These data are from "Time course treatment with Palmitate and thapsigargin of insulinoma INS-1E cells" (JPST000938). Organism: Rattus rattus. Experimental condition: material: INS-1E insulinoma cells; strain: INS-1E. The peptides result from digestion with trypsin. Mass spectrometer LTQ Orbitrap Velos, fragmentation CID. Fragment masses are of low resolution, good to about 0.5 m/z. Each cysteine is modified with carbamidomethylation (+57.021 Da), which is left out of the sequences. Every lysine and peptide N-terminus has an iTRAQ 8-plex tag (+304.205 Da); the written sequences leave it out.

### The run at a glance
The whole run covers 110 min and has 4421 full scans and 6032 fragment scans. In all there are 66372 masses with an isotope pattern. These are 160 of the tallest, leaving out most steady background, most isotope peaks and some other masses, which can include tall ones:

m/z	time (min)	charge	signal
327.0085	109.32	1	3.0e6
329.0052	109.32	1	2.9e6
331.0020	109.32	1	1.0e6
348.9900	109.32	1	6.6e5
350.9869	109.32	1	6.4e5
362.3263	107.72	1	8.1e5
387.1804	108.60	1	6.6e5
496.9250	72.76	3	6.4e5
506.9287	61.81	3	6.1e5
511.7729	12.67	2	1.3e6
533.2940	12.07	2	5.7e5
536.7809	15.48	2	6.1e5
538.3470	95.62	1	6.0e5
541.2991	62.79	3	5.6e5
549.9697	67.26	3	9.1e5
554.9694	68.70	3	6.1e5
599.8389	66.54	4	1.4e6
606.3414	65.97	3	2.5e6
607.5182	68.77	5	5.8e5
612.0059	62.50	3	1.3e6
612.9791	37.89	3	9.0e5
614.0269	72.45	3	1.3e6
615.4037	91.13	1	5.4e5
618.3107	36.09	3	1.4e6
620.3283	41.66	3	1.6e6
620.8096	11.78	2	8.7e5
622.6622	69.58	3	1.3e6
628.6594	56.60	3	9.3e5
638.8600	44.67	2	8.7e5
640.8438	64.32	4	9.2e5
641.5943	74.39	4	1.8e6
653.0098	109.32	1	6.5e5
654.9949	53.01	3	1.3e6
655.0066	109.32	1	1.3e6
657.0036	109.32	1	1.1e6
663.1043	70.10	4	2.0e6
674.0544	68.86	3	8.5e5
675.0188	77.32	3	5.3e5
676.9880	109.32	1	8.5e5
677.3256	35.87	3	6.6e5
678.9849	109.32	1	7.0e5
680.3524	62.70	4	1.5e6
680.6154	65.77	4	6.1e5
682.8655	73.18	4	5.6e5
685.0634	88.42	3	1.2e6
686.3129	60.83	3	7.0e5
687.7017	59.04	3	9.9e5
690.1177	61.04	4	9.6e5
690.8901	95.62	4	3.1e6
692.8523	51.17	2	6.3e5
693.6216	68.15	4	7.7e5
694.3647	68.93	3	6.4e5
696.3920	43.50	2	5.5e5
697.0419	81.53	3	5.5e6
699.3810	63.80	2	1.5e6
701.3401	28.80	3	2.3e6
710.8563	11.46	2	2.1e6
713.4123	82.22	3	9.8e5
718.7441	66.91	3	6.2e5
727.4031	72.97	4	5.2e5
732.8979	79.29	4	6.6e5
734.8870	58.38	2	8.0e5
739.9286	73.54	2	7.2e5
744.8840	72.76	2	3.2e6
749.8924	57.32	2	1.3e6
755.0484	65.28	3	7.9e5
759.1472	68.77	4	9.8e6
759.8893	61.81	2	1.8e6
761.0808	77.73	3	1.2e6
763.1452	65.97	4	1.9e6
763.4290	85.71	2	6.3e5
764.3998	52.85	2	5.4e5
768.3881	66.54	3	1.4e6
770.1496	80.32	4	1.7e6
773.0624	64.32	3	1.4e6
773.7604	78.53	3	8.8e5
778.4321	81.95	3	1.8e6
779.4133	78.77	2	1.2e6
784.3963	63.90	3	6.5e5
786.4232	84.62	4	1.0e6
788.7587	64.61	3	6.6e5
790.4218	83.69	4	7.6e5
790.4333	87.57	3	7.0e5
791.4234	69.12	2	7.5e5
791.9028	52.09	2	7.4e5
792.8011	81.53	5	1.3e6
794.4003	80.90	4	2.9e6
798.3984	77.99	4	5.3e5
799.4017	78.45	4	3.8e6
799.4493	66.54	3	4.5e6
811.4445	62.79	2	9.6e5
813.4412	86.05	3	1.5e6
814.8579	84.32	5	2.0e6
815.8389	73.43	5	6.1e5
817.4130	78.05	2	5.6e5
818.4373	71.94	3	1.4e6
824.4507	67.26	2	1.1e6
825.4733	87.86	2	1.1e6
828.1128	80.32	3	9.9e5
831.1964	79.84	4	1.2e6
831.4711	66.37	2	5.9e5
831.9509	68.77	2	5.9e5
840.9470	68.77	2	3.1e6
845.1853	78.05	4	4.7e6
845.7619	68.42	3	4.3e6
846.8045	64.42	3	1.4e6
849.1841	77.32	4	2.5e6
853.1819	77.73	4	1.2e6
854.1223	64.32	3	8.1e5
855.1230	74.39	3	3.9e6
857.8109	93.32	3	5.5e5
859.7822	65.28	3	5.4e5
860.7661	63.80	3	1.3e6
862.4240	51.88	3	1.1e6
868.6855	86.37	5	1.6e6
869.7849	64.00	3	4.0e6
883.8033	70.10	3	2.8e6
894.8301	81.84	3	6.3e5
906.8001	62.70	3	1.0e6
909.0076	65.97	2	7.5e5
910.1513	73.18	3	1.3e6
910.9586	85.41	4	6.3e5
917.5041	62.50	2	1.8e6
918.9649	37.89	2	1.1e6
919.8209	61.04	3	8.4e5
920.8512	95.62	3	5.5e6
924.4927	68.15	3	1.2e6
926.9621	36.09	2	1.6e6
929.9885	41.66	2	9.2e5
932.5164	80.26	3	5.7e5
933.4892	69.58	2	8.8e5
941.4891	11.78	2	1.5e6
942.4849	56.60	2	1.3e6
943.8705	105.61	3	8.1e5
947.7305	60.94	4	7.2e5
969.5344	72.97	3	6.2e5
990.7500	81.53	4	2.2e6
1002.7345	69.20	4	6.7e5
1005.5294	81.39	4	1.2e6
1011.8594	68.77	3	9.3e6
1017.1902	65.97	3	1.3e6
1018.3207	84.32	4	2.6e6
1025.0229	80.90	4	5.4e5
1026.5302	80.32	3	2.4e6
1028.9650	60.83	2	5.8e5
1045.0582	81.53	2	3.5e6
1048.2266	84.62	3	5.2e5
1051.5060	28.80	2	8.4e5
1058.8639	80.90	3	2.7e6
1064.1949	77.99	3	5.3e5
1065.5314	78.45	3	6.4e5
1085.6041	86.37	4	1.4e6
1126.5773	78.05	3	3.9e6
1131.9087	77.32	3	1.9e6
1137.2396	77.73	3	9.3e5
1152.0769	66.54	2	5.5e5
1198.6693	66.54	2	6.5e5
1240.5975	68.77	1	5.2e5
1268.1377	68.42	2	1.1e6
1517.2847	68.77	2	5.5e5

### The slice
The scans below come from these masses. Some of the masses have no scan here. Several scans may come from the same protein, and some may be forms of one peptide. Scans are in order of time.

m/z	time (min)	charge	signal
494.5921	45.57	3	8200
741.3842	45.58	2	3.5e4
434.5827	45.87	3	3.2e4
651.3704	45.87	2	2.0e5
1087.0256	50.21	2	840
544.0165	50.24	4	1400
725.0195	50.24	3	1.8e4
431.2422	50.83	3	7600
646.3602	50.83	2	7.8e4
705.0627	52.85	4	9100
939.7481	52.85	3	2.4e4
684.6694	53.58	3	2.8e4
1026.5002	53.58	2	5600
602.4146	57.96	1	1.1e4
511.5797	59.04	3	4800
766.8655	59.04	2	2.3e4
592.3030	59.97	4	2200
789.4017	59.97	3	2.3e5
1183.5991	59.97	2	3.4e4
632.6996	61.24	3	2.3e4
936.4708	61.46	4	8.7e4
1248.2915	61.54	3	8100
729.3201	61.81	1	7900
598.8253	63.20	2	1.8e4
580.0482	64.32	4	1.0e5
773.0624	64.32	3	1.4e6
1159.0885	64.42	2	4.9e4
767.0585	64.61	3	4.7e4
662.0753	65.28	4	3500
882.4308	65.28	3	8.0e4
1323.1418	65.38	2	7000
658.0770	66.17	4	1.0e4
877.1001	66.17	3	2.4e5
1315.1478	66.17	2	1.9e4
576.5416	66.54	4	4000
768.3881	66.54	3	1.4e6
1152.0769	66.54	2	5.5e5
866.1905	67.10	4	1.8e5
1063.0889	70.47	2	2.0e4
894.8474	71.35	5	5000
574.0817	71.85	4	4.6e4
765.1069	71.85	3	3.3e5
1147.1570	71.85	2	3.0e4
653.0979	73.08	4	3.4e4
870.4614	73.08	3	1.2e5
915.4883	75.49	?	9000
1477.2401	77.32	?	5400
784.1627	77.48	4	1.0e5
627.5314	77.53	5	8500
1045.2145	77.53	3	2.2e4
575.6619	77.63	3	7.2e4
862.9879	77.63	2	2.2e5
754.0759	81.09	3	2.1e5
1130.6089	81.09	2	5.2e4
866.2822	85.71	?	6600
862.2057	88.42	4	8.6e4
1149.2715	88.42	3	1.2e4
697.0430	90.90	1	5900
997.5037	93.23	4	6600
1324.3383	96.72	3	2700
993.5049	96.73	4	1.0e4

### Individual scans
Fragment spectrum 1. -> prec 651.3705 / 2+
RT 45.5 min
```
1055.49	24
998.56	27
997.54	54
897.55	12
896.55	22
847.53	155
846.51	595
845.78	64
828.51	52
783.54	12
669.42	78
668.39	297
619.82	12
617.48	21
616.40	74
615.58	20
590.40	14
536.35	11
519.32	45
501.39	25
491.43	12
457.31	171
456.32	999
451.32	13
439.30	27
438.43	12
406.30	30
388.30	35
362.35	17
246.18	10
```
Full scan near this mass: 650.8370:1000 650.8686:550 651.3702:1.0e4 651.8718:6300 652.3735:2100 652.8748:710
Peptide: TLDPDPAIR
Estimated confidence: 99%
Identified fragments:
- y4, 456.32
- y6, 668.39
- y8, 896.55
- b1, 406.30
- b2, 519.32
- b5, 846.51
- y4-NH3, 439.30
- b2-H2O, 501.39
- b3-H2O, 616.40
- b5-H2O, 828.51
- b7-NH3, 997.54
- y4 isotope, 457.31
- b3-H2O isotope, 617.48
- y6 isotope, 669.42
- b5 isotope, 847.53
- y8 isotope, 897.55
- b7-NH3 isotope, 998.56

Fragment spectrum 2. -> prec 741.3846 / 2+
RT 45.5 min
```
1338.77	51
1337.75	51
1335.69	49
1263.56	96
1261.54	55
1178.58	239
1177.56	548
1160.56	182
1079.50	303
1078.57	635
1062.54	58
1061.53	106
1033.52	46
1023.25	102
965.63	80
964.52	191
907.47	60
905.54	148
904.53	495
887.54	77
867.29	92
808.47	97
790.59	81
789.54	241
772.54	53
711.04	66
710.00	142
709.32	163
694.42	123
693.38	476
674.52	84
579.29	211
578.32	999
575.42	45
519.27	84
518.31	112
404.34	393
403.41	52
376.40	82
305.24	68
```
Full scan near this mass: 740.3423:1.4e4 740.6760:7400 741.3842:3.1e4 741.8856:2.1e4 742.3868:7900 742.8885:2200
Peptide: VNGVDDAANFR
Estimated confidence: 99%
Identified fragments:
- y5, 578.32
- y6, 693.38
- y7, 808.47
- y8, 907.47
- y9, 964.52
- y10, 1078.57
- b1, 404.34
- b2, 518.31
- b3, 575.42
- b4, 674.52
- b5, 789.54
- b6, 904.53
- b9, 1160.56
- y2-NH3, 305.24
- y10-NH3, 1061.53
- b5-NH3, 772.54
- b6-NH3, 887.54
- a1, 376.40
- y5 isotope, 579.29
- y6 isotope, 694.42
- b5 isotope, 790.59
- b6 isotope, 905.54
- y9 isotope, 965.63
- y10-NH3 isotope, 1062.54
- y10 isotope, 1079.50

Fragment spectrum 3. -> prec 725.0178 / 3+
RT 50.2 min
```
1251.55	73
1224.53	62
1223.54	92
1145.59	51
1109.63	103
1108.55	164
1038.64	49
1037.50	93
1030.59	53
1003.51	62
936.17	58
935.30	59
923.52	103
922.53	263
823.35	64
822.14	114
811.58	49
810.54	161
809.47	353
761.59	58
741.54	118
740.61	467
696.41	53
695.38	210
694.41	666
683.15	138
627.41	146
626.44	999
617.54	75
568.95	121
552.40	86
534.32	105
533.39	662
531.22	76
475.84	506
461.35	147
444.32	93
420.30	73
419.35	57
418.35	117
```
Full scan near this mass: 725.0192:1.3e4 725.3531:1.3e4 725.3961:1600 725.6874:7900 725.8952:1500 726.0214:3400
Peptide: RPYNDDADIDYINER
Estimated confidence: 99%
Identified fragments:
- y4, 531.22
- y5, 694.41
- y6, 809.47
- y7, 922.53
- y8, 1037.50
- y9, 1108.55
- y10, 1223.54
- b1, 461.35
- b5^2, 475.84
- b6^2, 533.39
- b7^2, 568.95
- b8, 1251.55
- b8^2, 626.44
- b9^2, 683.15
- b10^2, 740.61
- b11^2, 822.14
- b8-H2O^2, 617.54
- b4^2 or y3, 418.35
- y5 isotope, 695.38
- y6 isotope, 810.54
- y7 isotope, 923.52
- y8 isotope, 1038.64
- y9 isotope, 1109.63
- y10 isotope, 1224.53

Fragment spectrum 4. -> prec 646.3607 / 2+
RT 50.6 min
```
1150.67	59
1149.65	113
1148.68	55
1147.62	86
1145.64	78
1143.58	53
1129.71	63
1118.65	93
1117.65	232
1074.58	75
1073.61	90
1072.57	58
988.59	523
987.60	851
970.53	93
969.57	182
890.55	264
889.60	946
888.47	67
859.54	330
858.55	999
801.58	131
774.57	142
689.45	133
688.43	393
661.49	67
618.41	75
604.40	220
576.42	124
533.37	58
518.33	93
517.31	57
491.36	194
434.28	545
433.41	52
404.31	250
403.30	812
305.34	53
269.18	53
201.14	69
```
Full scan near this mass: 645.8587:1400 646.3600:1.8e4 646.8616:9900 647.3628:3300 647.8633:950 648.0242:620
Peptide: EGLGLDVER
Estimated confidence: 99%
Identified fragments:
- y3, 403.30
- y4, 518.33
- y6, 688.43
- y7, 801.58
- y8, 858.55
- b1, 434.28
- b2, 491.36
- b3, 604.40
- b4, 661.49
- b5, 774.57
- b6, 889.60
- b8, 1117.65
- a3, 576.42
- y3 isotope, 404.31
- y6 isotope, 689.45
- y8 isotope, 859.54
- b6 isotope, 890.55
- b8 isotope, 1118.65

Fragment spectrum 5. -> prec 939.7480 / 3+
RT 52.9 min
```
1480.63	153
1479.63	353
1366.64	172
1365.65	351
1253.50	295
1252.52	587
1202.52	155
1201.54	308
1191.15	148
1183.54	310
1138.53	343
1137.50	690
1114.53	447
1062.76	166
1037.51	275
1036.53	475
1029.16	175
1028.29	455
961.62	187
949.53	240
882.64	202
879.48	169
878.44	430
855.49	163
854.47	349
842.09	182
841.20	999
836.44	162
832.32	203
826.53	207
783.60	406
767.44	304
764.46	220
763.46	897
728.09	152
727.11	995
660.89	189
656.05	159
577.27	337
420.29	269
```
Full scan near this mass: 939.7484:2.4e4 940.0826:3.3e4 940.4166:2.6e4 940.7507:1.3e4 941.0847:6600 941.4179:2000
Peptide: DW(diox)ESPYSHNLDTSADSVGNACR
Estimated confidence: 85%
Identified fragments:
- y5, 577.27
- y7, 763.46
- y8, 878.44
- y9, 949.53
- y10, 1036.53
- y11, 1137.50
- y12, 1252.52
- y13, 1365.65
- y14, 1479.63
- b1, 420.29
- b3, 767.44
- b4, 854.47
- b6, 1114.53
- b7, 1201.54
- b9^2, 727.11
- b10^2, 783.60
- b11^2, 841.20
- b15^2, 1028.29
- b4-H2O, 836.44
- b7-H2O, 1183.54
- b8-H2O^2, 660.89
- b12-H2O^2, 882.64
- b14-H2O^2, 961.62
- b16-H2O^2, 1062.76
- a4, 826.53
- b11-H2O^2 or b11-NH3^2, 832.32
- y7 isotope, 764.46
- b4 isotope, 855.49
- y8 isotope, 879.48
- y10 isotope, 1037.51
- y11 isotope, 1138.53
- b7 isotope, 1202.52
- y12 isotope, 1253.50
- y13 isotope, 1366.64
- y14 isotope, 1480.63

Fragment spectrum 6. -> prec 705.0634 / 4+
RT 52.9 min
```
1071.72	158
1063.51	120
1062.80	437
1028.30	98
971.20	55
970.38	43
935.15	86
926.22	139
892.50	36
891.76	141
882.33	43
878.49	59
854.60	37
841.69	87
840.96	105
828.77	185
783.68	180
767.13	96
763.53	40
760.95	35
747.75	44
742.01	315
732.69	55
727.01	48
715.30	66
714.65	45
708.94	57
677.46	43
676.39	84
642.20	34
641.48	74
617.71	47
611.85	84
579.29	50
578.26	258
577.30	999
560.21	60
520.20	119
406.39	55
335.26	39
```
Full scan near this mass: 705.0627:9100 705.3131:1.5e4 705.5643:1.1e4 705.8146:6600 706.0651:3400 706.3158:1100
Same neutral mass as scan 5, in a different charge state and at about the same time. The peaks in common include scan 5's b4, b9^2, b10^2, b11^2, b15^2, y5, y7 and y8.
Peptide: DW(diox)ESPYSHNLDTSADSVGNACR
Estimated confidence: 85%
Identified fragments:
- y2, 335.26
- y3, 406.39
- y4, 520.20
- y5, 577.30
- y6, 676.39
- y7, 763.53
- y8, 878.49
- b4, 854.60
- b9^2, 727.01
- b10^2, 783.68
- b11^2, 840.96
- b12^2, 891.76
- b13^2, 935.15
- b15^2, 1028.30
- b16^2, 1071.72
- b13-H2O^2, 926.22
- b16-H2O^2, 1062.80
- y5 isotope, 578.26
- y6 isotope, 677.46

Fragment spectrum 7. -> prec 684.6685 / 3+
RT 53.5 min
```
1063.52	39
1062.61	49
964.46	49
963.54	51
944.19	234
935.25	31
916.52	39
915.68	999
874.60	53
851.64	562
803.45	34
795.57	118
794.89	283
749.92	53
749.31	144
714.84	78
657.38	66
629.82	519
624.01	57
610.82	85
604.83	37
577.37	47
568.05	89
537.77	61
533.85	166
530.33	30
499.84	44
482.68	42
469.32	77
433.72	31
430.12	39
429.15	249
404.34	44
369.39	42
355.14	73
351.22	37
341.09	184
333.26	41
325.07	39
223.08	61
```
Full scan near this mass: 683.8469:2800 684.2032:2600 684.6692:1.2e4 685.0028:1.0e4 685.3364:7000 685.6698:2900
Peptide: KEAESCDCLQGF
Estimated confidence: 99%
Identified fragments:
- y2, 223.08
- y3, 351.22
- b1^2, 369.39
- b3^2, 469.32
- b4^2, 533.85
- b5^2, 577.37
- b6^2, 657.38
- b7^2, 714.84
- b8^2, 794.89
- b9^2, 851.64
- b10^2, 915.68
- b11^2, 944.19

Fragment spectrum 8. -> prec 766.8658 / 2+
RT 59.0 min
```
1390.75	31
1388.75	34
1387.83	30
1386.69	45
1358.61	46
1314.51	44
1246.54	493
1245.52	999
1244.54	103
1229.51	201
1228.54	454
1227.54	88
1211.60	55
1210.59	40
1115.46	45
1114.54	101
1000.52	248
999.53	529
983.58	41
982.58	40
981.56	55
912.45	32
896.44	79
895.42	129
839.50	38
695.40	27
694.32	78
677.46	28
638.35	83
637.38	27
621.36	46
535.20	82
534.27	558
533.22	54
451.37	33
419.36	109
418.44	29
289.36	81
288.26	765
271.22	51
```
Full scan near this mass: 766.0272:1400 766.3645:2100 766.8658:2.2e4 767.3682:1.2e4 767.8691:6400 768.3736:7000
Peptide: NDSW(diox)GSFDLR
Estimated confidence: 90%
Identified fragments:
- y2, 288.26
- y5, 637.38
- y6, 694.32
- y7, 912.45
- y8, 999.53
- y9, 1114.54
- b1, 419.36
- b2, 534.27
- b3, 621.36
- b4, 839.50
- b5, 896.44
- b6, 983.58
- b8, 1245.52
- b9, 1358.61
- y2-NH3, 271.22
- y4-NH3, 533.22
- y6-NH3, 677.46
- y7-NH3, 895.42
- y8-H2O, 981.56
- b8-H2O, 1227.54
- b8-NH3, 1228.54
- b2 isotope, 535.20
- y6 isotope, 695.40
- y8-H2O isotope, 982.58
- y8 isotope, 1000.52
- y9 isotope, 1115.46
- b8-NH3 isotope, 1229.51
- b8 isotope, 1246.54

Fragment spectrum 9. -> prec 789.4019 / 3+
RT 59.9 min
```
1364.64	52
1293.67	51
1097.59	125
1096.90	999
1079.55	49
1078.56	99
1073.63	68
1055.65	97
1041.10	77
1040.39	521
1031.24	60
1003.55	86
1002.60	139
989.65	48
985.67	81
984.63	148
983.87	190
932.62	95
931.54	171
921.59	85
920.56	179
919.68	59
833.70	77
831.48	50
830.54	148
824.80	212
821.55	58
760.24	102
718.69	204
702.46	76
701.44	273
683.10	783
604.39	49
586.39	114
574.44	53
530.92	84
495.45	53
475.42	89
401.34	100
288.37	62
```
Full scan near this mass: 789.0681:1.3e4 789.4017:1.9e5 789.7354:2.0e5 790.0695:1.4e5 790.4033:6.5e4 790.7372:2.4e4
Peptide: AVEGCVSASQAATEDGQLLR
Estimated confidence: 99%
Identified fragments:
- y2, 288.37
- y3, 401.34
- y5, 586.39
- y6, 701.44
- y7, 830.54
- y8, 931.54
- y9, 1002.60
- y10, 1073.63
- b2, 475.42
- b3, 604.39
- b5, 821.55
- b6, 920.56
- b8, 1078.56
- b10, 1293.67
- b11, 1364.64
- b11^2, 683.10
- b12^2, 718.69
- b14^2, 833.70
- b16^2, 919.68
- b17^2, 983.87
- b18^2, 1040.39
- b19^2, 1096.90
- y10-H2O, 1055.65
- b7-H2O, 989.65
- b18-H2O^2, 1031.24
- y6 isotope, 702.46
- y7 isotope, 831.48
- b6 isotope, 921.59
- y8 isotope, 932.62
- y9 isotope, 1003.55
- b8 isotope, 1079.55

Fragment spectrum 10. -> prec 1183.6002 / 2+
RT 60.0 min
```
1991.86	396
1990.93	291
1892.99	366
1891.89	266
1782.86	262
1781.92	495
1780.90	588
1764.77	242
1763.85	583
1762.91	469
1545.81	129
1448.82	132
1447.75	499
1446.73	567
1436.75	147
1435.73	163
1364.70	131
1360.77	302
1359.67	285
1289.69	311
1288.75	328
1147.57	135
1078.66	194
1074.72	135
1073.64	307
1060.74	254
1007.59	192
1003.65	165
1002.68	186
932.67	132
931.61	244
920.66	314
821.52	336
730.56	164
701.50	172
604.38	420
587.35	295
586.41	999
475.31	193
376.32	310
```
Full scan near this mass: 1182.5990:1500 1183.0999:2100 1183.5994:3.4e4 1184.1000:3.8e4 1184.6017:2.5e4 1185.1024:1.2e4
Same neutral mass as scan 9, in a different charge state and at about the same time. Recurring here: scan 9's b6, b8, b11, y5, y6, y8, y9 and y10.
Peptide: AVEGCVSASQAATEDGQLLR
Estimated confidence: 99%
Identified fragments:
- y5, 586.41
- y6, 701.50
- y8, 931.61
- y9, 1002.68
- y10, 1073.64
- y12, 1288.75
- y13, 1359.67
- y14, 1446.73
- y15, 1545.81
- y17, 1762.91
- y18, 1891.89
- y19, 1990.93
- b1, 376.32
- b2, 475.31
- b3, 604.38
- b5, 821.52
- b6, 920.66
- b7, 1007.59
- b8, 1078.66
- b11, 1364.70
- b12, 1435.73
- b15, 1780.90
- b8-H2O, 1060.74
- b9-H2O, 1147.57
- b15-NH3, 1763.85
- y5 isotope, 587.35
- y8 isotope, 932.67
- y10 isotope, 1074.72
- y12 isotope, 1289.69
- y13 isotope, 1360.77
- b12 isotope, 1436.75
- y14 isotope, 1447.75
- b15-NH3 isotope, 1764.77
- b15 isotope, 1781.92
- y18 isotope, 1892.99
- y19 isotope, 1991.86

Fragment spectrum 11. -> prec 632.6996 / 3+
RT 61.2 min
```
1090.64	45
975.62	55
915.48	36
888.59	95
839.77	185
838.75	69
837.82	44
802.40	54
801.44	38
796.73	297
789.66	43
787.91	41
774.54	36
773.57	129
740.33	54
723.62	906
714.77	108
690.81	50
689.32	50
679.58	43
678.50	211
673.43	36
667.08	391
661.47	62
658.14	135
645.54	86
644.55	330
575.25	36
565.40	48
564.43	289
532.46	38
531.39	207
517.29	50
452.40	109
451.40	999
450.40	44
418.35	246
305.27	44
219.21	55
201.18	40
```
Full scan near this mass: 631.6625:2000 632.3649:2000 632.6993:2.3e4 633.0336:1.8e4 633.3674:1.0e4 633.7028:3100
Peptide: ILIEDSDQNLK
Estimated confidence: 99%
Identified fragments:
- y1, 451.40
- y2, 564.43
- y3, 678.50
- b1, 418.35
- b2, 531.39
- b3, 644.55
- b4, 773.57
- b5, 888.59
- b6, 975.62
- b7, 1090.64
- b9^2, 667.08
- b10^2, 723.62
- y3-NH3, 661.47
- b9-H2O^2, 658.14
- y1 isotope, 452.40
- b2 isotope, 532.46
- y2 isotope, 565.40
- b3 isotope, 645.54
- y3 isotope, 679.58
- b4 isotope, 774.54

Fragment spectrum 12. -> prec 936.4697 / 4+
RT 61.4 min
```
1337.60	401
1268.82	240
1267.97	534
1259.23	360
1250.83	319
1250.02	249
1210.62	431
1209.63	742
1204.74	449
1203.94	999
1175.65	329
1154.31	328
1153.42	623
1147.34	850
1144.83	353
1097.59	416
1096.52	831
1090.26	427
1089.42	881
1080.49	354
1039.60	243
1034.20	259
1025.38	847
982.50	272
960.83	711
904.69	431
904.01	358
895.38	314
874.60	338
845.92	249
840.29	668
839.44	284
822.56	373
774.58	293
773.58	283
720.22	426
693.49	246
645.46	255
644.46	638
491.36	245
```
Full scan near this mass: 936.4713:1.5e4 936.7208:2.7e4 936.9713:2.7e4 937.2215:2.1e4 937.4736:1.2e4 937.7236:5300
Peptide: SVSDECGGLQTQQELQNEEKTEGGLLER
Estimated confidence: 99%
Identified fragments:
- y6, 644.46
- y7, 773.58
- y8, 874.60
- y14^2, 960.83
- y15^2, 1025.38
- y16^2, 1089.42
- y17^2, 1153.42
- y18^2, 1203.94
- y19^2, 1267.97
- y19^3, 845.92
- b2, 491.36
- b4, 693.49
- b5, 822.56
- b6, 982.50
- b7, 1039.60
- b8, 1096.52
- b9, 1209.63
- b10, 1337.60
- y6 isotope, 645.46
- b8 isotope, 1097.59
- b9 isotope, 1210.62

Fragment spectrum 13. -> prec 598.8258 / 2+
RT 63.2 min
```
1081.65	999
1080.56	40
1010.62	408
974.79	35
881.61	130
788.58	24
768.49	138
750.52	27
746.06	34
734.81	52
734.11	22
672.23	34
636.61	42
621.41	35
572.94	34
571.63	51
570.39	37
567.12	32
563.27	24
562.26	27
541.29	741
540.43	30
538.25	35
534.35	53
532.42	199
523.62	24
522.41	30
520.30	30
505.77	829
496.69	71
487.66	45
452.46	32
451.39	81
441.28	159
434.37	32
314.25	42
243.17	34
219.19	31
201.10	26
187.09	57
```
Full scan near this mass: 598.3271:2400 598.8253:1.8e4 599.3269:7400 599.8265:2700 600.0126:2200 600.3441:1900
Peptide: TNTFLEAP
Estimated confidence: 99%
Identified fragments:
- y2, 187.09
- b2, 520.30
- b3, 621.41
- b4, 768.49
- b5, 881.61
- b6, 1010.62
- b7, 1081.65
- b4-H2O, 750.52

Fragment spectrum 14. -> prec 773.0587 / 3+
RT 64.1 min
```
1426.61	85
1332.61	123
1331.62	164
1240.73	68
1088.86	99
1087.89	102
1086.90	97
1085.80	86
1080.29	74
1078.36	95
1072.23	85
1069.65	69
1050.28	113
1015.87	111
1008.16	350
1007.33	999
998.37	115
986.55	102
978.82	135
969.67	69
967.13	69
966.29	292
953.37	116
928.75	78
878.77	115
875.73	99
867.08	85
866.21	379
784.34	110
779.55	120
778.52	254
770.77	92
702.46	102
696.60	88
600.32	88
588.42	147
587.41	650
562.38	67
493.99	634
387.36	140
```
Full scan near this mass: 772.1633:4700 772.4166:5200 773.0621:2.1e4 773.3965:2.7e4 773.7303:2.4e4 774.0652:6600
Peptide: GTVTDFSGFDGRADAEVLR
Estimated confidence: 99%
Identified fragments:
- y3, 387.36
- y5, 587.41
- y6, 702.46
- y9, 986.55
- y9^2, 493.99
- y14^2, 770.77
- y16^2, 878.77
- y18^2, 978.82
- b3, 562.38
- b5, 778.52
- b8, 1069.65
- b10, 1331.62
- b14^2, 866.21
- b16^2, 966.29
- b17^2, 1015.87
- b18^2, 1072.23
- y5 isotope, 588.42
- b5 isotope, 779.55
- b10 isotope, 1332.61

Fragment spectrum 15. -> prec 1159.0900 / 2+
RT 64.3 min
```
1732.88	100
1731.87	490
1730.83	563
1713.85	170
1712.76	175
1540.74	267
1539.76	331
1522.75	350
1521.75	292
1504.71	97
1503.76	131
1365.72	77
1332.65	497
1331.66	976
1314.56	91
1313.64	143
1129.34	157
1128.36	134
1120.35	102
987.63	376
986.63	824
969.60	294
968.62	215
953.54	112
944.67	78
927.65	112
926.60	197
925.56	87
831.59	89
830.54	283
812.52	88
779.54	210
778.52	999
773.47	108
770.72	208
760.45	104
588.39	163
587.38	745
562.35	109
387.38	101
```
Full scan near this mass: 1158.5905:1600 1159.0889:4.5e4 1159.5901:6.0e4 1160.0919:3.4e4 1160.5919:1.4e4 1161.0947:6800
Same neutral mass as scan 14, at another charge and at about the same time. Recurring here: scan 14's b3, b5, b10, y3, y5, y9 and y14^2.
Peptide: GTVTDFSGFDGRADAEVLR
Estimated confidence: 90%
Identified fragments:
- y3, 387.38
- y5, 587.38
- y7, 773.47
- y9, 986.63
- y14, 1539.76
- y14^2, 770.72
- b3, 562.35
- b5, 778.52
- b6, 925.56
- b10, 1331.66
- b14, 1730.83
- y9-H2O, 968.62
- y14-H2O, 1521.75
- y14-NH3, 1522.75
- b5-H2O, 760.45
- b10-H2O, 1313.64
- b14-H2O, 1712.76
- y18-H2O^2 or y9-NH3, 969.60
- y5 isotope, 588.39
- b5 isotope, 779.54
- y9 isotope, 987.63
- b10-H2O isotope, 1314.56
- b10 isotope, 1332.65
- y14 isotope, 1540.74
- b14 isotope, 1731.87

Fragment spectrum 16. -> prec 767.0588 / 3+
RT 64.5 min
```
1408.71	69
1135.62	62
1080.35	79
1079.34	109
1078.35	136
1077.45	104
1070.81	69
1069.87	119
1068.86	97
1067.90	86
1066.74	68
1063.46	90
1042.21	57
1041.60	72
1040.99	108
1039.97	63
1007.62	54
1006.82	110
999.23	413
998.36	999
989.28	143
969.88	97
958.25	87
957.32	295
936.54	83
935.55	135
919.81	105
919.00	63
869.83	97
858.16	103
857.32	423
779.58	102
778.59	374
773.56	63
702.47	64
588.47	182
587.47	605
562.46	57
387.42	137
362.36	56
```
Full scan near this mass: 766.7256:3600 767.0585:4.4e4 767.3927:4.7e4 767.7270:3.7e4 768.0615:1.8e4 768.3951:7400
Against scan 14, this peptide measures about 18.00 Da lighter. Recurring here: that scan's b3, b5, b8, y3, y5 and y6. Shifted by that mass, divided by the ion's charge: scan 14's b14^2 to 857.32, b16^2 to 957.32, b17^2 to 1006.82, b18^2 to 1063.46, y16^2 to 869.83.
Peptide: GTVTDFSGFD(-h2o)GRADAEVLR
Estimated confidence: 55%
Could also be: GTVTDFS(-h2o)GFDGRADAEVLR (20%)
These differ only in where the modification sits.
Identified fragments under the best match:
- y3, 387.42
- y5, 587.47
- y6, 702.47
- y7, 773.56
- y16^2, 869.83
- y17^2, 919.00
- y18^2, 969.88
- b1, 362.36
- b3, 562.46
- b5, 778.59
- b8, 1069.87
- b14^2, 857.32
- b16^2, 957.32
- b17^2, 1006.82
- b18^2, 1063.46
- y10-NH3, 1066.74
- a8, 1041.60
- y5 isotope, 588.47
- b5 isotope, 779.58
- b8 isotope, 1070.81

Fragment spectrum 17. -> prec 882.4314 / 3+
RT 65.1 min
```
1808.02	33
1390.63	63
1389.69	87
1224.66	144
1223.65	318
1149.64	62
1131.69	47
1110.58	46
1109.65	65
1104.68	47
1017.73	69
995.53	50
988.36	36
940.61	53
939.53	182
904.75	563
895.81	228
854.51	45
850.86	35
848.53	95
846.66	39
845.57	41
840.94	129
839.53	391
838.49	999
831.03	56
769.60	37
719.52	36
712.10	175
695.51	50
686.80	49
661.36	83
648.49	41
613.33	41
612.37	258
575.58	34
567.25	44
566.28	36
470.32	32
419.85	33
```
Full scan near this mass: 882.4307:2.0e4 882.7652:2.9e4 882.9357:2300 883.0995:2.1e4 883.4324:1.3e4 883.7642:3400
Peptide: TLEAEFNNP(ox)CPLTPEPGEGPR
Estimated confidence: 90%
Identified fragments:
- y6, 612.37
- y8, 838.49
- y8^2, 419.85
- y9, 939.53
- y9^2, 470.32
- y11, 1149.64
- y11^2, 575.58
- y13^2, 712.10
- b3, 648.49
- b4, 719.52
- b5, 848.53
- b6, 995.53
- b7, 1109.65
- b8, 1223.65
- b13, 1808.02
- b13^2, 904.75
- b15^2, 1017.73
- y11-H2O, 1131.69
- y11-H2O^2, 566.28
- b13-H2O^2, 895.81
- y6 isotope, 613.33
- y8 isotope, 839.53
- y9 isotope, 940.61
- b7 isotope, 1110.58
- b8 isotope, 1224.66

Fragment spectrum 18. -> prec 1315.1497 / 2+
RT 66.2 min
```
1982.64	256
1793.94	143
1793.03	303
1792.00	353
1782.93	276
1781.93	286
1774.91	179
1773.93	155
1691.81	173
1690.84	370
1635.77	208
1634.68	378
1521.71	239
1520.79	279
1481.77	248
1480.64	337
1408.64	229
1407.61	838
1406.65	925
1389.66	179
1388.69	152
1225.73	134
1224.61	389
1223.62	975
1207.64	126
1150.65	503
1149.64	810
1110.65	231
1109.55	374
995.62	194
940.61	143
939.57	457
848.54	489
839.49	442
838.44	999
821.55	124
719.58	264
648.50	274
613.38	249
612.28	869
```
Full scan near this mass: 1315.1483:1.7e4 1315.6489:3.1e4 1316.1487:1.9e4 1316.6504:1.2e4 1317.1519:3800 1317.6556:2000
Against scan 17, this peptide measures about 15.99 Da lighter. The peaks in common include scan 17's b5, b6, b7, b8, y6, y8, y9 and y11. Shifted by that mass: scan 17's b13 to 1792.00.
Peptide: TLEAEFNNPCPLTPEPGEGPR
Estimated confidence: 99%
Identified fragments:
- y6, 612.28
- y8, 838.44
- y9, 939.57
- y11, 1149.64
- y13, 1406.65
- y14, 1520.79
- y15, 1634.68
- y16, 1781.93
- b3, 648.50
- b4, 719.58
- b5, 848.54
- b6, 995.62
- b7, 1109.55
- b8, 1223.62
- b10, 1480.64
- b12, 1690.84
- b13, 1792.00
- y8-NH3, 821.55
- y13-H2O, 1388.69
- y13-NH3, 1389.66
- b13-H2O, 1773.93
- y6 isotope, 613.38
- y8 isotope, 839.49
- y9 isotope, 940.61
- b7 isotope, 1110.65
- y11 isotope, 1150.65
- b8 isotope, 1224.61
- y13 isotope, 1407.61
- b10 isotope, 1481.77
- y14 isotope, 1521.71
- y15 isotope, 1635.77
- b12 isotope, 1691.81
- y16 isotope, 1782.93
- b13 isotope, 1793.03

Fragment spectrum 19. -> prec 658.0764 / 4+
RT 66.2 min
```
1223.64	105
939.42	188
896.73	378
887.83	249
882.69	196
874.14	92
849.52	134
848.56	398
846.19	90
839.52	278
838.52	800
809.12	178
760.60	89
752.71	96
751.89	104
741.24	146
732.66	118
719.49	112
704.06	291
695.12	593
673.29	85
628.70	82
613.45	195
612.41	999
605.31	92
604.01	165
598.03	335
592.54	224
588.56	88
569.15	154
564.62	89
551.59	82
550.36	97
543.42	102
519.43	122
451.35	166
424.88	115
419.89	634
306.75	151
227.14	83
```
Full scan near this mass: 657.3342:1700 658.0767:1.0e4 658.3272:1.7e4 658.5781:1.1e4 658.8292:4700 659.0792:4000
The same neutral mass as scan 18, at another charge and at about the same time. The peaks in common include that scan's b4, b5, b8, y6, y8 and y9.
Peptide: TLEAEFNNPCPLTPEPGEGPR
Estimated confidence: 90%
Identified fragments:
- y6, 612.41
- y6^2, 306.75
- y8, 838.52
- y8^2, 419.89
- y9, 939.42
- y13^2, 704.06
- b2, 519.43
- b4, 719.49
- b5, 848.56
- b5^2, 424.88
- b8, 1223.64
- b12^2, 846.19
- b13^2, 896.73
- y13-H2O^2, 695.12
- y14-H2O^2, 751.89
- y15-H2O^2, 809.12
- y16-H2O^2, 882.69
- b10^2 or y7, 741.24
- y6 isotope, 613.45
- y8 isotope, 839.52
- b5 isotope, 849.52

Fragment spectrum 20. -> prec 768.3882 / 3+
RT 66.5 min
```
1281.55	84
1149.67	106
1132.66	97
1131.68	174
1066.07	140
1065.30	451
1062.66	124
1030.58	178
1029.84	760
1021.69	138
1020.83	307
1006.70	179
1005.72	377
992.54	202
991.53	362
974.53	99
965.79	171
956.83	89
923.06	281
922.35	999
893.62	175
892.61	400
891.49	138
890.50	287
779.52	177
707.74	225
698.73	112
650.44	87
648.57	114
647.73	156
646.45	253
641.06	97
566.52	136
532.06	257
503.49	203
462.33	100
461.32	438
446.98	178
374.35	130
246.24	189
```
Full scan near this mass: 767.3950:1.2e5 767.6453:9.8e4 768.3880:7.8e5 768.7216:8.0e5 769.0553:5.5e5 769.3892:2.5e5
Peptide: VM(ox)VELLGSYTEDNASQAR
Estimated confidence: 99%
Identified fragments:
- y2, 246.24
- y3, 374.35
- y4, 461.32
- y6, 646.45
- y8, 890.50
- y9, 991.53
- b3, 650.44
- b4, 779.52
- b5, 892.61
- b5^2, 446.98
- b6, 1005.72
- b6^2, 503.49
- b7, 1062.66
- b7^2, 532.06
- b8, 1149.67
- b10^2, 707.74
- b14^2, 922.35
- b15^2, 965.79
- b16^2, 1029.84
- b17^2, 1065.30
- y9-NH3, 974.53
- y12-H2O^2, 641.06
- b8-H2O, 1131.68
- b10-H2O^2, 698.73
- b15-H2O^2, 956.83
- b16-H2O^2, 1020.83
- y4 isotope, 462.33
- y8 isotope, 891.49
- b5 isotope, 893.62
- y9 isotope, 992.54
- b6 isotope, 1006.70
- b8-H2O isotope, 1132.66

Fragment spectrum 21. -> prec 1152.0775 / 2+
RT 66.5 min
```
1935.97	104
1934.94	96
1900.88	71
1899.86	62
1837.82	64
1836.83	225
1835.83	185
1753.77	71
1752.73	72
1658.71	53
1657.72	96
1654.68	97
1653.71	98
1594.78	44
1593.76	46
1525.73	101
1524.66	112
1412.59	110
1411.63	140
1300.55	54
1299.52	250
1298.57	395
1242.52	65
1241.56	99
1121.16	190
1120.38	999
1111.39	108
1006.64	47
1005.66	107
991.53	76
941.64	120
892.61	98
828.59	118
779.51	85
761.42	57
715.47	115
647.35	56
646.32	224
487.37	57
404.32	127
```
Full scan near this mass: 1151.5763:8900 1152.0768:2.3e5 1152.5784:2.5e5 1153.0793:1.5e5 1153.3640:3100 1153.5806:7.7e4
Same neutral mass as scan 20, at another charge and at about the same time. Shared peaks include that scan's b4, b5, b6, y6 and y9.
Peptide: VM(ox)VELLGSYTEDNASQAR
Estimated confidence: 99%
Identified fragments:
- y6, 646.32
- y9, 991.53
- y11, 1241.56
- y12, 1298.57
- y13, 1411.63
- y14, 1524.66
- y15, 1653.71
- y16, 1752.73
- y17, 1899.86
- b1, 404.32
- b4, 779.51
- b5, 892.61
- b6, 1005.66
- b12, 1657.72
- y9-H2O^2, 487.37
- y17-H2O^2, 941.64
- y6 isotope, 647.35
- b6 isotope, 1006.64
- y11 isotope, 1242.52
- y12 isotope, 1299.52
- y13 isotope, 1412.59
- y14 isotope, 1525.73
- y15 isotope, 1654.68
- b12 isotope, 1658.71
- y17 isotope, 1900.88

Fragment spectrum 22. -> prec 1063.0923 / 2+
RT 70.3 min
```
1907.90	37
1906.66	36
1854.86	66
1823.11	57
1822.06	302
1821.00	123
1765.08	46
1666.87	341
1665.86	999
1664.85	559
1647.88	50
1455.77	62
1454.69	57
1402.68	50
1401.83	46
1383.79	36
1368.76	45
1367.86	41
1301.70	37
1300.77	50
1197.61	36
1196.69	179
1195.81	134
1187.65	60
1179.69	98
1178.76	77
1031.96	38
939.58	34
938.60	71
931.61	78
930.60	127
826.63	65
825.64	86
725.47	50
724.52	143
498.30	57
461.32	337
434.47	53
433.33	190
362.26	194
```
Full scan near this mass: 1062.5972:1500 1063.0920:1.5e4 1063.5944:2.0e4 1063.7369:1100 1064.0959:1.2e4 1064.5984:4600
Peptide: GVPLSGDQEITPELLPR
Estimated confidence: 99%
Identified fragments:
- y4, 498.30
- y6, 724.52
- y7, 825.64
- y8, 938.60
- y10, 1195.81
- y12, 1367.86
- y13, 1454.69
- y15, 1664.85
- b1, 362.26
- b2, 461.32
- b7, 930.60
- b9, 1187.65
- b10, 1300.77
- b11, 1401.83
- y10-NH3, 1178.76
- y15-NH3, 1647.88
- b11-H2O, 1383.79
- a2, 433.33
- y6 isotope, 725.47
- b7 isotope, 931.61
- y8 isotope, 939.58
- b10 isotope, 1301.70
- b11 isotope, 1402.68
- y13 isotope, 1455.77

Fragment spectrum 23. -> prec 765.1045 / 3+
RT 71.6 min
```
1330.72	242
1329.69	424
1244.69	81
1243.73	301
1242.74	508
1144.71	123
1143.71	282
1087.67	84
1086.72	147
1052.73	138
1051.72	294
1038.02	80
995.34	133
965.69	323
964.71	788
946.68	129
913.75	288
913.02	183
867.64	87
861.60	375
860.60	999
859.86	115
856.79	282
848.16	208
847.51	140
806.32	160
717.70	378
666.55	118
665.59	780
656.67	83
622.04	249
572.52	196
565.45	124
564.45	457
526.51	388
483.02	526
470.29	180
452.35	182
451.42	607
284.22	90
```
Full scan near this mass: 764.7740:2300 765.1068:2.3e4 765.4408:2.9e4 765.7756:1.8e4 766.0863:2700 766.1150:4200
Peptide: ILDDVPEGVSPTTTLK
Estimated confidence: 99%
Identified fragments:
- y1, 451.42
- y2, 564.45
- y5, 867.64
- y6, 964.71
- y6^2, 483.02
- y7, 1051.72
- y7^2, 526.51
- y11^2, 717.70
- b5, 860.60
- b7, 1086.72
- b8, 1143.71
- b8^2, 572.52
- b9, 1242.74
- b9^2, 622.04
- b10, 1329.69
- y6-H2O, 946.68
- b10-H2O^2, 656.67
- b14-H2O^2, 856.79
- b15-H2O^2, 913.02
- y3 or b10^2, 665.59
- y1 isotope, 452.35
- y2 isotope, 565.45
- b5 isotope, 861.60
- y6 isotope, 965.69
- y7 isotope, 1052.73
- b7 isotope, 1087.67
- b8 isotope, 1144.71
- b9 isotope, 1243.73
- b10 isotope, 1330.72

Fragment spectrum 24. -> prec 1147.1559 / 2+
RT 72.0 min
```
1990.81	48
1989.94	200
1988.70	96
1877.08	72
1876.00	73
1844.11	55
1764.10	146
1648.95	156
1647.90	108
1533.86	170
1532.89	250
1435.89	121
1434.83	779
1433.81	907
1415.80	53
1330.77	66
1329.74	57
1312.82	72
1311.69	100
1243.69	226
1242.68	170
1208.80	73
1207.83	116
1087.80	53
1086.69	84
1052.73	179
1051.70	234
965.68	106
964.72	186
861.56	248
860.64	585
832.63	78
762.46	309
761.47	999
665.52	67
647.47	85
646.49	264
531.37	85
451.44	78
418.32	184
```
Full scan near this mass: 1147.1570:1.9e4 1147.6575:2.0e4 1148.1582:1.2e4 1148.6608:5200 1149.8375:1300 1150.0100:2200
The same neutral mass as scan 23, in a different charge state and at about the same time. Shared peaks include that scan's b5, b7, b9, b10, y1, y6 and y7.
Peptide: ILDDVPEGVSPTTTLK
Estimated confidence: 99%
Identified fragments:
- y1, 451.44
- y3, 665.52
- y6, 964.72
- y7, 1051.70
- y9, 1207.83
- y11, 1433.81
- y12, 1532.89
- y13, 1647.90
- y15, 1876.00
- b1, 418.32
- b2, 531.37
- b3, 646.49
- b4, 761.47
- b5, 860.64
- b7, 1086.69
- b9, 1242.68
- b10, 1329.74
- y11-H2O, 1415.80
- b10-H2O, 1311.69
- a5, 832.63
- b4 isotope, 762.46
- b5 isotope, 861.56
- y6 isotope, 965.68
- y7 isotope, 1052.73
- b7 isotope, 1087.80
- y9 isotope, 1208.80
- b10-H2O isotope, 1312.82
- y11 isotope, 1434.83
- y12 isotope, 1533.86
- y15 isotope, 1877.08

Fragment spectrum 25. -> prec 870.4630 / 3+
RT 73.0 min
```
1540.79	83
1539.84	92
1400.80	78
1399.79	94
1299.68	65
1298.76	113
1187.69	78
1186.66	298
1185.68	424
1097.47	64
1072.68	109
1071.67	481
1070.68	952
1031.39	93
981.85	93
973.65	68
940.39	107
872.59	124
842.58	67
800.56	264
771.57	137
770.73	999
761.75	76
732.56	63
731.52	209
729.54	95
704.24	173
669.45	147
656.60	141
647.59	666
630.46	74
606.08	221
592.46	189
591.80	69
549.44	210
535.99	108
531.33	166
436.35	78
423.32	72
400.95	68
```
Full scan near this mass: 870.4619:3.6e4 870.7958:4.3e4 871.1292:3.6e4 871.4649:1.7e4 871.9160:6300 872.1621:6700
Peptide: TADHAAPEITLDPLETVGGEIR
Estimated confidence: 99%
Identified fragments:
- y5, 531.33
- y6, 630.46
- y7, 731.52
- y9, 973.65
- y10, 1070.68
- y10^2, 535.99
- y11, 1185.68
- y12, 1298.76
- y13, 1399.79
- b3, 592.46
- b4, 729.54
- b5, 800.56
- b5^2, 400.95
- b6^2, 436.35
- b8^2, 549.44
- b9^2, 606.08
- b10^2, 656.60
- b12, 1539.84
- b12^2, 770.73
- b15^2, 940.39
- y8-H2O, 842.58
- b10-H2O^2, 647.59
- b11-H2O^2, 704.24
- b16-H2O^2, 981.85
- b17-H2O^2, 1031.39
- y7 isotope, 732.56
- y10 isotope, 1071.67
- y11 isotope, 1186.66
- y12 isotope, 1299.68
- y13 isotope, 1400.80
- b12 isotope, 1540.79

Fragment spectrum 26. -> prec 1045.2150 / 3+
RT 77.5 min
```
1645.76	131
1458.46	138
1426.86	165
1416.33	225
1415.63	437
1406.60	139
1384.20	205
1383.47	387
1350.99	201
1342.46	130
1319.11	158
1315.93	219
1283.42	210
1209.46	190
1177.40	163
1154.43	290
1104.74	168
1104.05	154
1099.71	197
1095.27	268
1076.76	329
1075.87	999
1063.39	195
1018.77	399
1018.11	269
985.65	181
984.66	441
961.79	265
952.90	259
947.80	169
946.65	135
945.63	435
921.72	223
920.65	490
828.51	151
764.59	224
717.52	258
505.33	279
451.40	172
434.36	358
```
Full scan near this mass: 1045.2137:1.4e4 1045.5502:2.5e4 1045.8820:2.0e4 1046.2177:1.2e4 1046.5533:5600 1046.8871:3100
Peptide: EAPDIDRVPFLNSYIDGVTM(ox)EK
Estimated confidence: 90%
Identified fragments:
- y1, 451.40
- y4, 828.51
- y6, 984.66
- y7, 1099.71
- y18^2, 1209.46
- y21^2, 1350.99
- b1, 434.36
- b2, 505.33
- b4, 717.52
- b6, 945.63
- b14^2, 961.79
- b15^2, 1018.11
- b16^2, 1075.87
- b17^2, 1104.05
- b21^2, 1342.46
- b10-H2O, 1426.86
- y16^2 or b17-H2O^2, 1095.27
- b6 isotope, 946.65
- y6 isotope, 985.65

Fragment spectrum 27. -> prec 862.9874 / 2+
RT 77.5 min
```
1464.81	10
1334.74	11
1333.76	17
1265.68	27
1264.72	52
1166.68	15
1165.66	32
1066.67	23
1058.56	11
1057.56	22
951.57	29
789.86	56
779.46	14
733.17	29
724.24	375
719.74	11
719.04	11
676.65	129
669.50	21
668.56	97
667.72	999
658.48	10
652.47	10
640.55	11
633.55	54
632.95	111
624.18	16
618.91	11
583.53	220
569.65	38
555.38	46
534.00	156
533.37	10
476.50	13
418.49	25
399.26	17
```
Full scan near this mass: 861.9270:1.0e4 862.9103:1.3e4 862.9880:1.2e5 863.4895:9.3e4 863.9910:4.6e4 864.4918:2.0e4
Peptide: LHLPADDVVSIIE
Estimated confidence: 99%
Identified fragments:
- y10, 1057.56
- b1, 418.49
- b2, 555.38
- b6, 951.57
- b7, 1066.67
- b7^2, 534.00
- b8, 1165.66
- b8^2, 583.53
- b9, 1264.72
- b9^2, 632.95
- b10^2, 676.65
- b11^2, 733.17
- b10-H2O, 1333.76
- b10-H2O^2, 667.72
- b11-H2O^2, 724.24
- y10 isotope, 1058.56
- b8 isotope, 1166.68
- b9 isotope, 1265.68

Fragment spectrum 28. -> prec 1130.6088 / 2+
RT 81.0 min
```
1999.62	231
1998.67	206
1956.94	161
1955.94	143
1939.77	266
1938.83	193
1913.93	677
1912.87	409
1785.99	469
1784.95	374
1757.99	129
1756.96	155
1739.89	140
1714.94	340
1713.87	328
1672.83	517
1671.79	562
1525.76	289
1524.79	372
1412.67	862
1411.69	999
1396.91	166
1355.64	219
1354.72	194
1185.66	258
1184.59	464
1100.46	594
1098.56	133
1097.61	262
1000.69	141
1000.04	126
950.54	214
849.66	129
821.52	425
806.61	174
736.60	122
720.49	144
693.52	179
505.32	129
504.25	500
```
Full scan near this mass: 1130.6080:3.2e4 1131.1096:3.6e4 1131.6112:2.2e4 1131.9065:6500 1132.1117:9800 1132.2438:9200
Peptide: GGGASSGSKDLIFQDGR
Estimated confidence: 90%
Identified fragments:
- y13, 1713.87
- y14, 1784.95
- b13, 1785.99
- b14, 1913.93
- y13 isotope, 1714.94

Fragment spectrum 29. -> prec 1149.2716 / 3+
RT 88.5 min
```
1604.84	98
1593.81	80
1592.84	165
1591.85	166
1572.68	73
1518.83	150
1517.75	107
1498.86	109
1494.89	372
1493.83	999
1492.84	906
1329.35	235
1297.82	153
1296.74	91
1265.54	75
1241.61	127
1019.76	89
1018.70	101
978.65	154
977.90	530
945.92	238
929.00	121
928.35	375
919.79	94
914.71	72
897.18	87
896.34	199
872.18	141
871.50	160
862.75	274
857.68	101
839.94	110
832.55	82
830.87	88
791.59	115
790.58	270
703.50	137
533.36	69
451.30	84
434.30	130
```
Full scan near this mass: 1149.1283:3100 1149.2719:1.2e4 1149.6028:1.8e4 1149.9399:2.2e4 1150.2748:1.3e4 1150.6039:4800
Peptide: EVGIEFM(ox)DLYSHLVPVYDVEPLEK
Estimated confidence: 99%
Identified fragments:
- y1, 451.30
- y4, 790.58
- y6, 1018.70
- y8, 1296.74
- y10, 1492.84
- y11, 1591.85
- b1, 434.30
- b2, 533.36
- b4, 703.50
- b5, 832.55
- b8, 1241.61
- b10, 1517.75
- b11, 1604.84
- b12^2, 871.50
- b13^2, 928.35
- b14^2, 977.90
- y4 isotope, 791.59
- y10 isotope, 1493.83
- y11 isotope, 1592.84

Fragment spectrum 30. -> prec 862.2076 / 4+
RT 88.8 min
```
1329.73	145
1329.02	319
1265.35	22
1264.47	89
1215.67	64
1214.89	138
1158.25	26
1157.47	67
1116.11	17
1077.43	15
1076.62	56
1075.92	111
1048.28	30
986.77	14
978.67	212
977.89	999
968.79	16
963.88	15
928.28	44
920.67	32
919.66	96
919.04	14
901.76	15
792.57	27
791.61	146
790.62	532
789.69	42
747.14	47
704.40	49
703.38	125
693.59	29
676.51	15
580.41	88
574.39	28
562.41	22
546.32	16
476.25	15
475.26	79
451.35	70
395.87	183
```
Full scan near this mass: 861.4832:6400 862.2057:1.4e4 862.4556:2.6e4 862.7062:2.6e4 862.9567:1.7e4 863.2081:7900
Same neutral mass as scan 29, at another charge and at about the same time. The peaks in common include that scan's b4, b13^2, b14^2, y1 and y4.
Peptide: EVGIEFM(ox)DLYSHLVPVYDVEPLEK
Estimated confidence: 90%
Identified fragments:
- y1, 451.35
- y2, 580.41
- y3, 693.59
- y4, 790.62
- y4^2, 395.87
- y5, 919.66
- y10^2, 747.14
- b4, 703.38
- b13^2, 928.28
- b14^2, 977.89
- b16^2, 1075.92
- b17^2, 1157.47
- b18^2, 1214.89
- b19^2, 1264.47
- b20^2, 1329.02
- b4 isotope, 704.40
- y4 isotope, 791.61
- y5 isotope, 920.67

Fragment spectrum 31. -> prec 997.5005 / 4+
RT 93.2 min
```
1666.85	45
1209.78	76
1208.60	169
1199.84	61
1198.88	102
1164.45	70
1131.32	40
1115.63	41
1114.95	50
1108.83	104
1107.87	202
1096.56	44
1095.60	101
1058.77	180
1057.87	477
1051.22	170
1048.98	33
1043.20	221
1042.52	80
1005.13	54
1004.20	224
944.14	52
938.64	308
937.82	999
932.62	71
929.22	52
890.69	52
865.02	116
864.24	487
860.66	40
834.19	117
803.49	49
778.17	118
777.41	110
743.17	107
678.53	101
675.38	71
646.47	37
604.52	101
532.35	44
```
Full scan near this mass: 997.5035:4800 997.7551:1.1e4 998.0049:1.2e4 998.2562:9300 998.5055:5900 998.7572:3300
Peptide: DALAQEYLM(diox)ECIIQVFPDEFHLQTLNPFLR
Estimated confidence: 40%
Identified fragments:
- y4, 532.35
- y5, 646.47
- y7, 860.66
- y14^2, 864.24
- y15^2, 937.82
- y17^2, 1051.22
- y18^2, 1107.87
- y19^2, 1164.45
- b3, 604.52
- b4, 675.38
- b5, 803.49
- b6, 932.62
- b7, 1095.60
- b8, 1208.60
- b13^2, 944.14
- b15^2, 1057.87
- b16^2, 1131.32
- b7 isotope, 1096.56
- b8 isotope, 1209.78

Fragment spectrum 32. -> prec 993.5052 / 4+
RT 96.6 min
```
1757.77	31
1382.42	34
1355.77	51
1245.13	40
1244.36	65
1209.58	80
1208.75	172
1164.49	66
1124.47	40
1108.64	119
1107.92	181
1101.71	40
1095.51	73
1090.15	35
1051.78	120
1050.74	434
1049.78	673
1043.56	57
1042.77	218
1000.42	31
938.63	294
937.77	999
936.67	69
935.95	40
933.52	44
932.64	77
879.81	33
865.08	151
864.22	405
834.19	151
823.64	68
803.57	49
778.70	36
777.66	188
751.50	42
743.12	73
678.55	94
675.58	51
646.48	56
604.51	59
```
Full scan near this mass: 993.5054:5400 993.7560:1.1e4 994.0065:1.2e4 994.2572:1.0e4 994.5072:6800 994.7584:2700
Peptide: DALAQEYLM(ox)ECIIQVFPDEFHLQTLNPFLR
Estimated confidence: 99%
Identified fragments:
- y5, 646.48
- y9, 1101.71
- y14^2, 864.22
- y15^2, 937.77
- y18^2, 1107.92
- y19^2, 1164.49
- y20^2, 1244.36
- y22^2, 1382.42
- b3, 604.51
- b4, 675.58
- b5, 803.57
- b6, 932.64
- b7, 1095.51
- b8, 1208.75
- b9, 1355.77
- b9^2, 678.55
- b15^2, 1049.78
- b6 isotope, 933.52
- b8 isotope, 1209.58

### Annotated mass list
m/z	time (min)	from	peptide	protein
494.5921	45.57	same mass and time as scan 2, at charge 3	VNGVDDAANFR	Myo1b
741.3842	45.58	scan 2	VNGVDDAANFR	Myo1b
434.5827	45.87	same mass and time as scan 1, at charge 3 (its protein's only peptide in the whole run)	TLDPDPAIR	Cse1l (rests on one peptide)
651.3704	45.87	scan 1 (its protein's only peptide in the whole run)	TLDPDPAIR	Cse1l (rests on one peptide)
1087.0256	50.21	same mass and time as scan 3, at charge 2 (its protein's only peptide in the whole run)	RPYNDDADIDYINER	Syf2 (rests on one peptide)
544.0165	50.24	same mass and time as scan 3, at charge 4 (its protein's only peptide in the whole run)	RPYNDDADIDYINER	Syf2 (rests on one peptide)
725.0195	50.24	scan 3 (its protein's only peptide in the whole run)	RPYNDDADIDYINER	Syf2 (rests on one peptide)
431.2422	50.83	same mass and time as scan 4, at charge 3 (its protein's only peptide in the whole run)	EGLGLDVER	Nkrf (rests on one peptide)
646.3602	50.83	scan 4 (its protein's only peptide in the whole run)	EGLGLDVER	Nkrf (rests on one peptide)
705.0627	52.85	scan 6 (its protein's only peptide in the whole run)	DW(diox)ESPYSHNLDTSADSVGNACR	Pld3 (rests on one peptide)
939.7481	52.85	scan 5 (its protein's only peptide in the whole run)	DW(diox)ESPYSHNLDTSADSVGNACR	Pld3 (rests on one peptide)
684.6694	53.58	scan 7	KEAESCDCLQGF	Tubb5 (or a close relative)
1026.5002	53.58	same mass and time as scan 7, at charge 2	KEAESCDCLQGF	Tubb5 (or a close relative)
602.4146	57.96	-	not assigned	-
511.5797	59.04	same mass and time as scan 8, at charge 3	NDSW(diox)GSFDLR	Nufip2
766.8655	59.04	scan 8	NDSW(diox)GSFDLR	Nufip2
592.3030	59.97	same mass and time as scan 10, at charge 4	AVEGCVSASQAATEDGQLLR	Tln1
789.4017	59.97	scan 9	AVEGCVSASQAATEDGQLLR	Tln1
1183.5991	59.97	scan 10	AVEGCVSASQAATEDGQLLR	Tln1
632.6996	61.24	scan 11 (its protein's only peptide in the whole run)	ILIEDSDQNLK	Ap3d1 (rests on one peptide)
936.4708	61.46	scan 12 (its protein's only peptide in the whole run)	SVSDECGGLQTQQELQNEEKTEGGLLER	Probable ATP-dependent RNA helicase DDX52 (A1EC68) (rests on one peptide)
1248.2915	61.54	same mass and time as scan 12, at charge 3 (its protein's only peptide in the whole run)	SVSDECGGLQTQQELQNEEKTEGGLLER	Probable ATP-dependent RNA helicase DDX52 (A1EC68) (rests on one peptide)
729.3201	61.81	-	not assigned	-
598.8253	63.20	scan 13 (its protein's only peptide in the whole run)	TNTFLEAP	Psme3ip1 (rests on one peptide)
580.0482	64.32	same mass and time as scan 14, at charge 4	GTVTDFSGFDGRADAEVLR	Anxa5
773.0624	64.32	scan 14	GTVTDFSGFDGRADAEVLR	Anxa5
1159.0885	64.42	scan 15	GTVTDFSGFDGRADAEVLR	Anxa5
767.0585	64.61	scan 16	GTVTDFSGFD(-h2o)GRADAEVLR (uncertain)	Anxa5, if the peptide is right
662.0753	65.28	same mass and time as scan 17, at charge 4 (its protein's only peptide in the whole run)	TLEAEFNNP(ox)CPLTPEPGEGPR	Shtn1 (rests on one peptide)
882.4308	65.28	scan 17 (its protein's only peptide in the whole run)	TLEAEFNNP(ox)CPLTPEPGEGPR	Shtn1 (rests on one peptide)
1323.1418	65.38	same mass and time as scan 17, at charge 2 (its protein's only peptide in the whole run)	TLEAEFNNP(ox)CPLTPEPGEGPR	Shtn1 (rests on one peptide)
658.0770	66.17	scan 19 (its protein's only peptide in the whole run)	TLEAEFNNPCPLTPEPGEGPR	Shtn1 (rests on one peptide)
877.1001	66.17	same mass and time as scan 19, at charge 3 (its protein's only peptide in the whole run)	TLEAEFNNPCPLTPEPGEGPR	Shtn1 (rests on one peptide)
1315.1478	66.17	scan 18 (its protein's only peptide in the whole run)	TLEAEFNNPCPLTPEPGEGPR	Shtn1 (rests on one peptide)
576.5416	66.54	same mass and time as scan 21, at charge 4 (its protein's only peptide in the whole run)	VM(ox)VELLGSYTEDNASQAR	Eif3m (rests on one peptide)
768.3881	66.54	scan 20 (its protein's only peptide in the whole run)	VM(ox)VELLGSYTEDNASQAR	Eif3m (rests on one peptide)
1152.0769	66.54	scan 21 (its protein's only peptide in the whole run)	VM(ox)VELLGSYTEDNASQAR	Eif3m (rests on one peptide)
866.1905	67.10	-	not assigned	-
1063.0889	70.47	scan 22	GVPLSGDQEITPELLPR	Sphk2
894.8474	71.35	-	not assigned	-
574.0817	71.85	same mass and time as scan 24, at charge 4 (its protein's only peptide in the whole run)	ILDDVPEGVSPTTTLK	Pdcd11 (rests on one peptide)
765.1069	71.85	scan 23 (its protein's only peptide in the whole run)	ILDDVPEGVSPTTTLK	Pdcd11 (rests on one peptide)
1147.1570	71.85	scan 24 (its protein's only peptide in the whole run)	ILDDVPEGVSPTTTLK	Pdcd11 (rests on one peptide)
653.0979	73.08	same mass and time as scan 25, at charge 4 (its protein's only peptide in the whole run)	TADHAAPEITLDPLETVGGEIR	Hectd4 (rests on one peptide)
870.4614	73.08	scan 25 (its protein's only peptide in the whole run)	TADHAAPEITLDPLETVGGEIR	Hectd4 (rests on one peptide)
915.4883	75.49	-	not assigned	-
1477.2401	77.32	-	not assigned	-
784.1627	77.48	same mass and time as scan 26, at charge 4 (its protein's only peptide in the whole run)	EAPDIDRVPFLNSYIDGVTM(ox)EK	Zc3hav1 (rests on one peptide)
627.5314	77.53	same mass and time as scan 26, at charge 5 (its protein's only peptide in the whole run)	EAPDIDRVPFLNSYIDGVTM(ox)EK	Zc3hav1 (rests on one peptide)
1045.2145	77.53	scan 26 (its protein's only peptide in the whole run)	EAPDIDRVPFLNSYIDGVTM(ox)EK	Zc3hav1 (rests on one peptide)
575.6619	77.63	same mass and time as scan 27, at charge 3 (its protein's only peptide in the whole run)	LHLPADDVVSIIE	Vgf (rests on one peptide)
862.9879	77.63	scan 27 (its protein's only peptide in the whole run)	LHLPADDVVSIIE	Vgf (rests on one peptide)
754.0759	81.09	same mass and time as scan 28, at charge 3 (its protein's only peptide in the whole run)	GGGASSGSKDLIFQDGR	Rasgef1a (rests on one peptide)
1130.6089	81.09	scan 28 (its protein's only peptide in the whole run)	GGGASSGSKDLIFQDGR	Rasgef1a (rests on one peptide)
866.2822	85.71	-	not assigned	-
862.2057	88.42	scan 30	EVGIEFM(ox)DLYSHLVPVYDVEPLEK	Prpf8
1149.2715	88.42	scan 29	EVGIEFM(ox)DLYSHLVPVYDVEPLEK	Prpf8
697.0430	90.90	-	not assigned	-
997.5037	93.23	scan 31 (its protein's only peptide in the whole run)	DALAQEYLM(diox)ECIIQVFPDEFHLQTLNPFLR (only a guess)	Vps35, if the peptide is right (rests on one peptide)
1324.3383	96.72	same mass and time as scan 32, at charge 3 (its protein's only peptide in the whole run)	DALAQEYLM(ox)ECIIQVFPDEFHLQTLNPFLR	Vps35 (rests on one peptide)
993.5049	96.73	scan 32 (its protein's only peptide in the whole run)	DALAQEYLM(ox)ECIIQVFPDEFHLQTLNPFLR	Vps35 (rests on one peptide)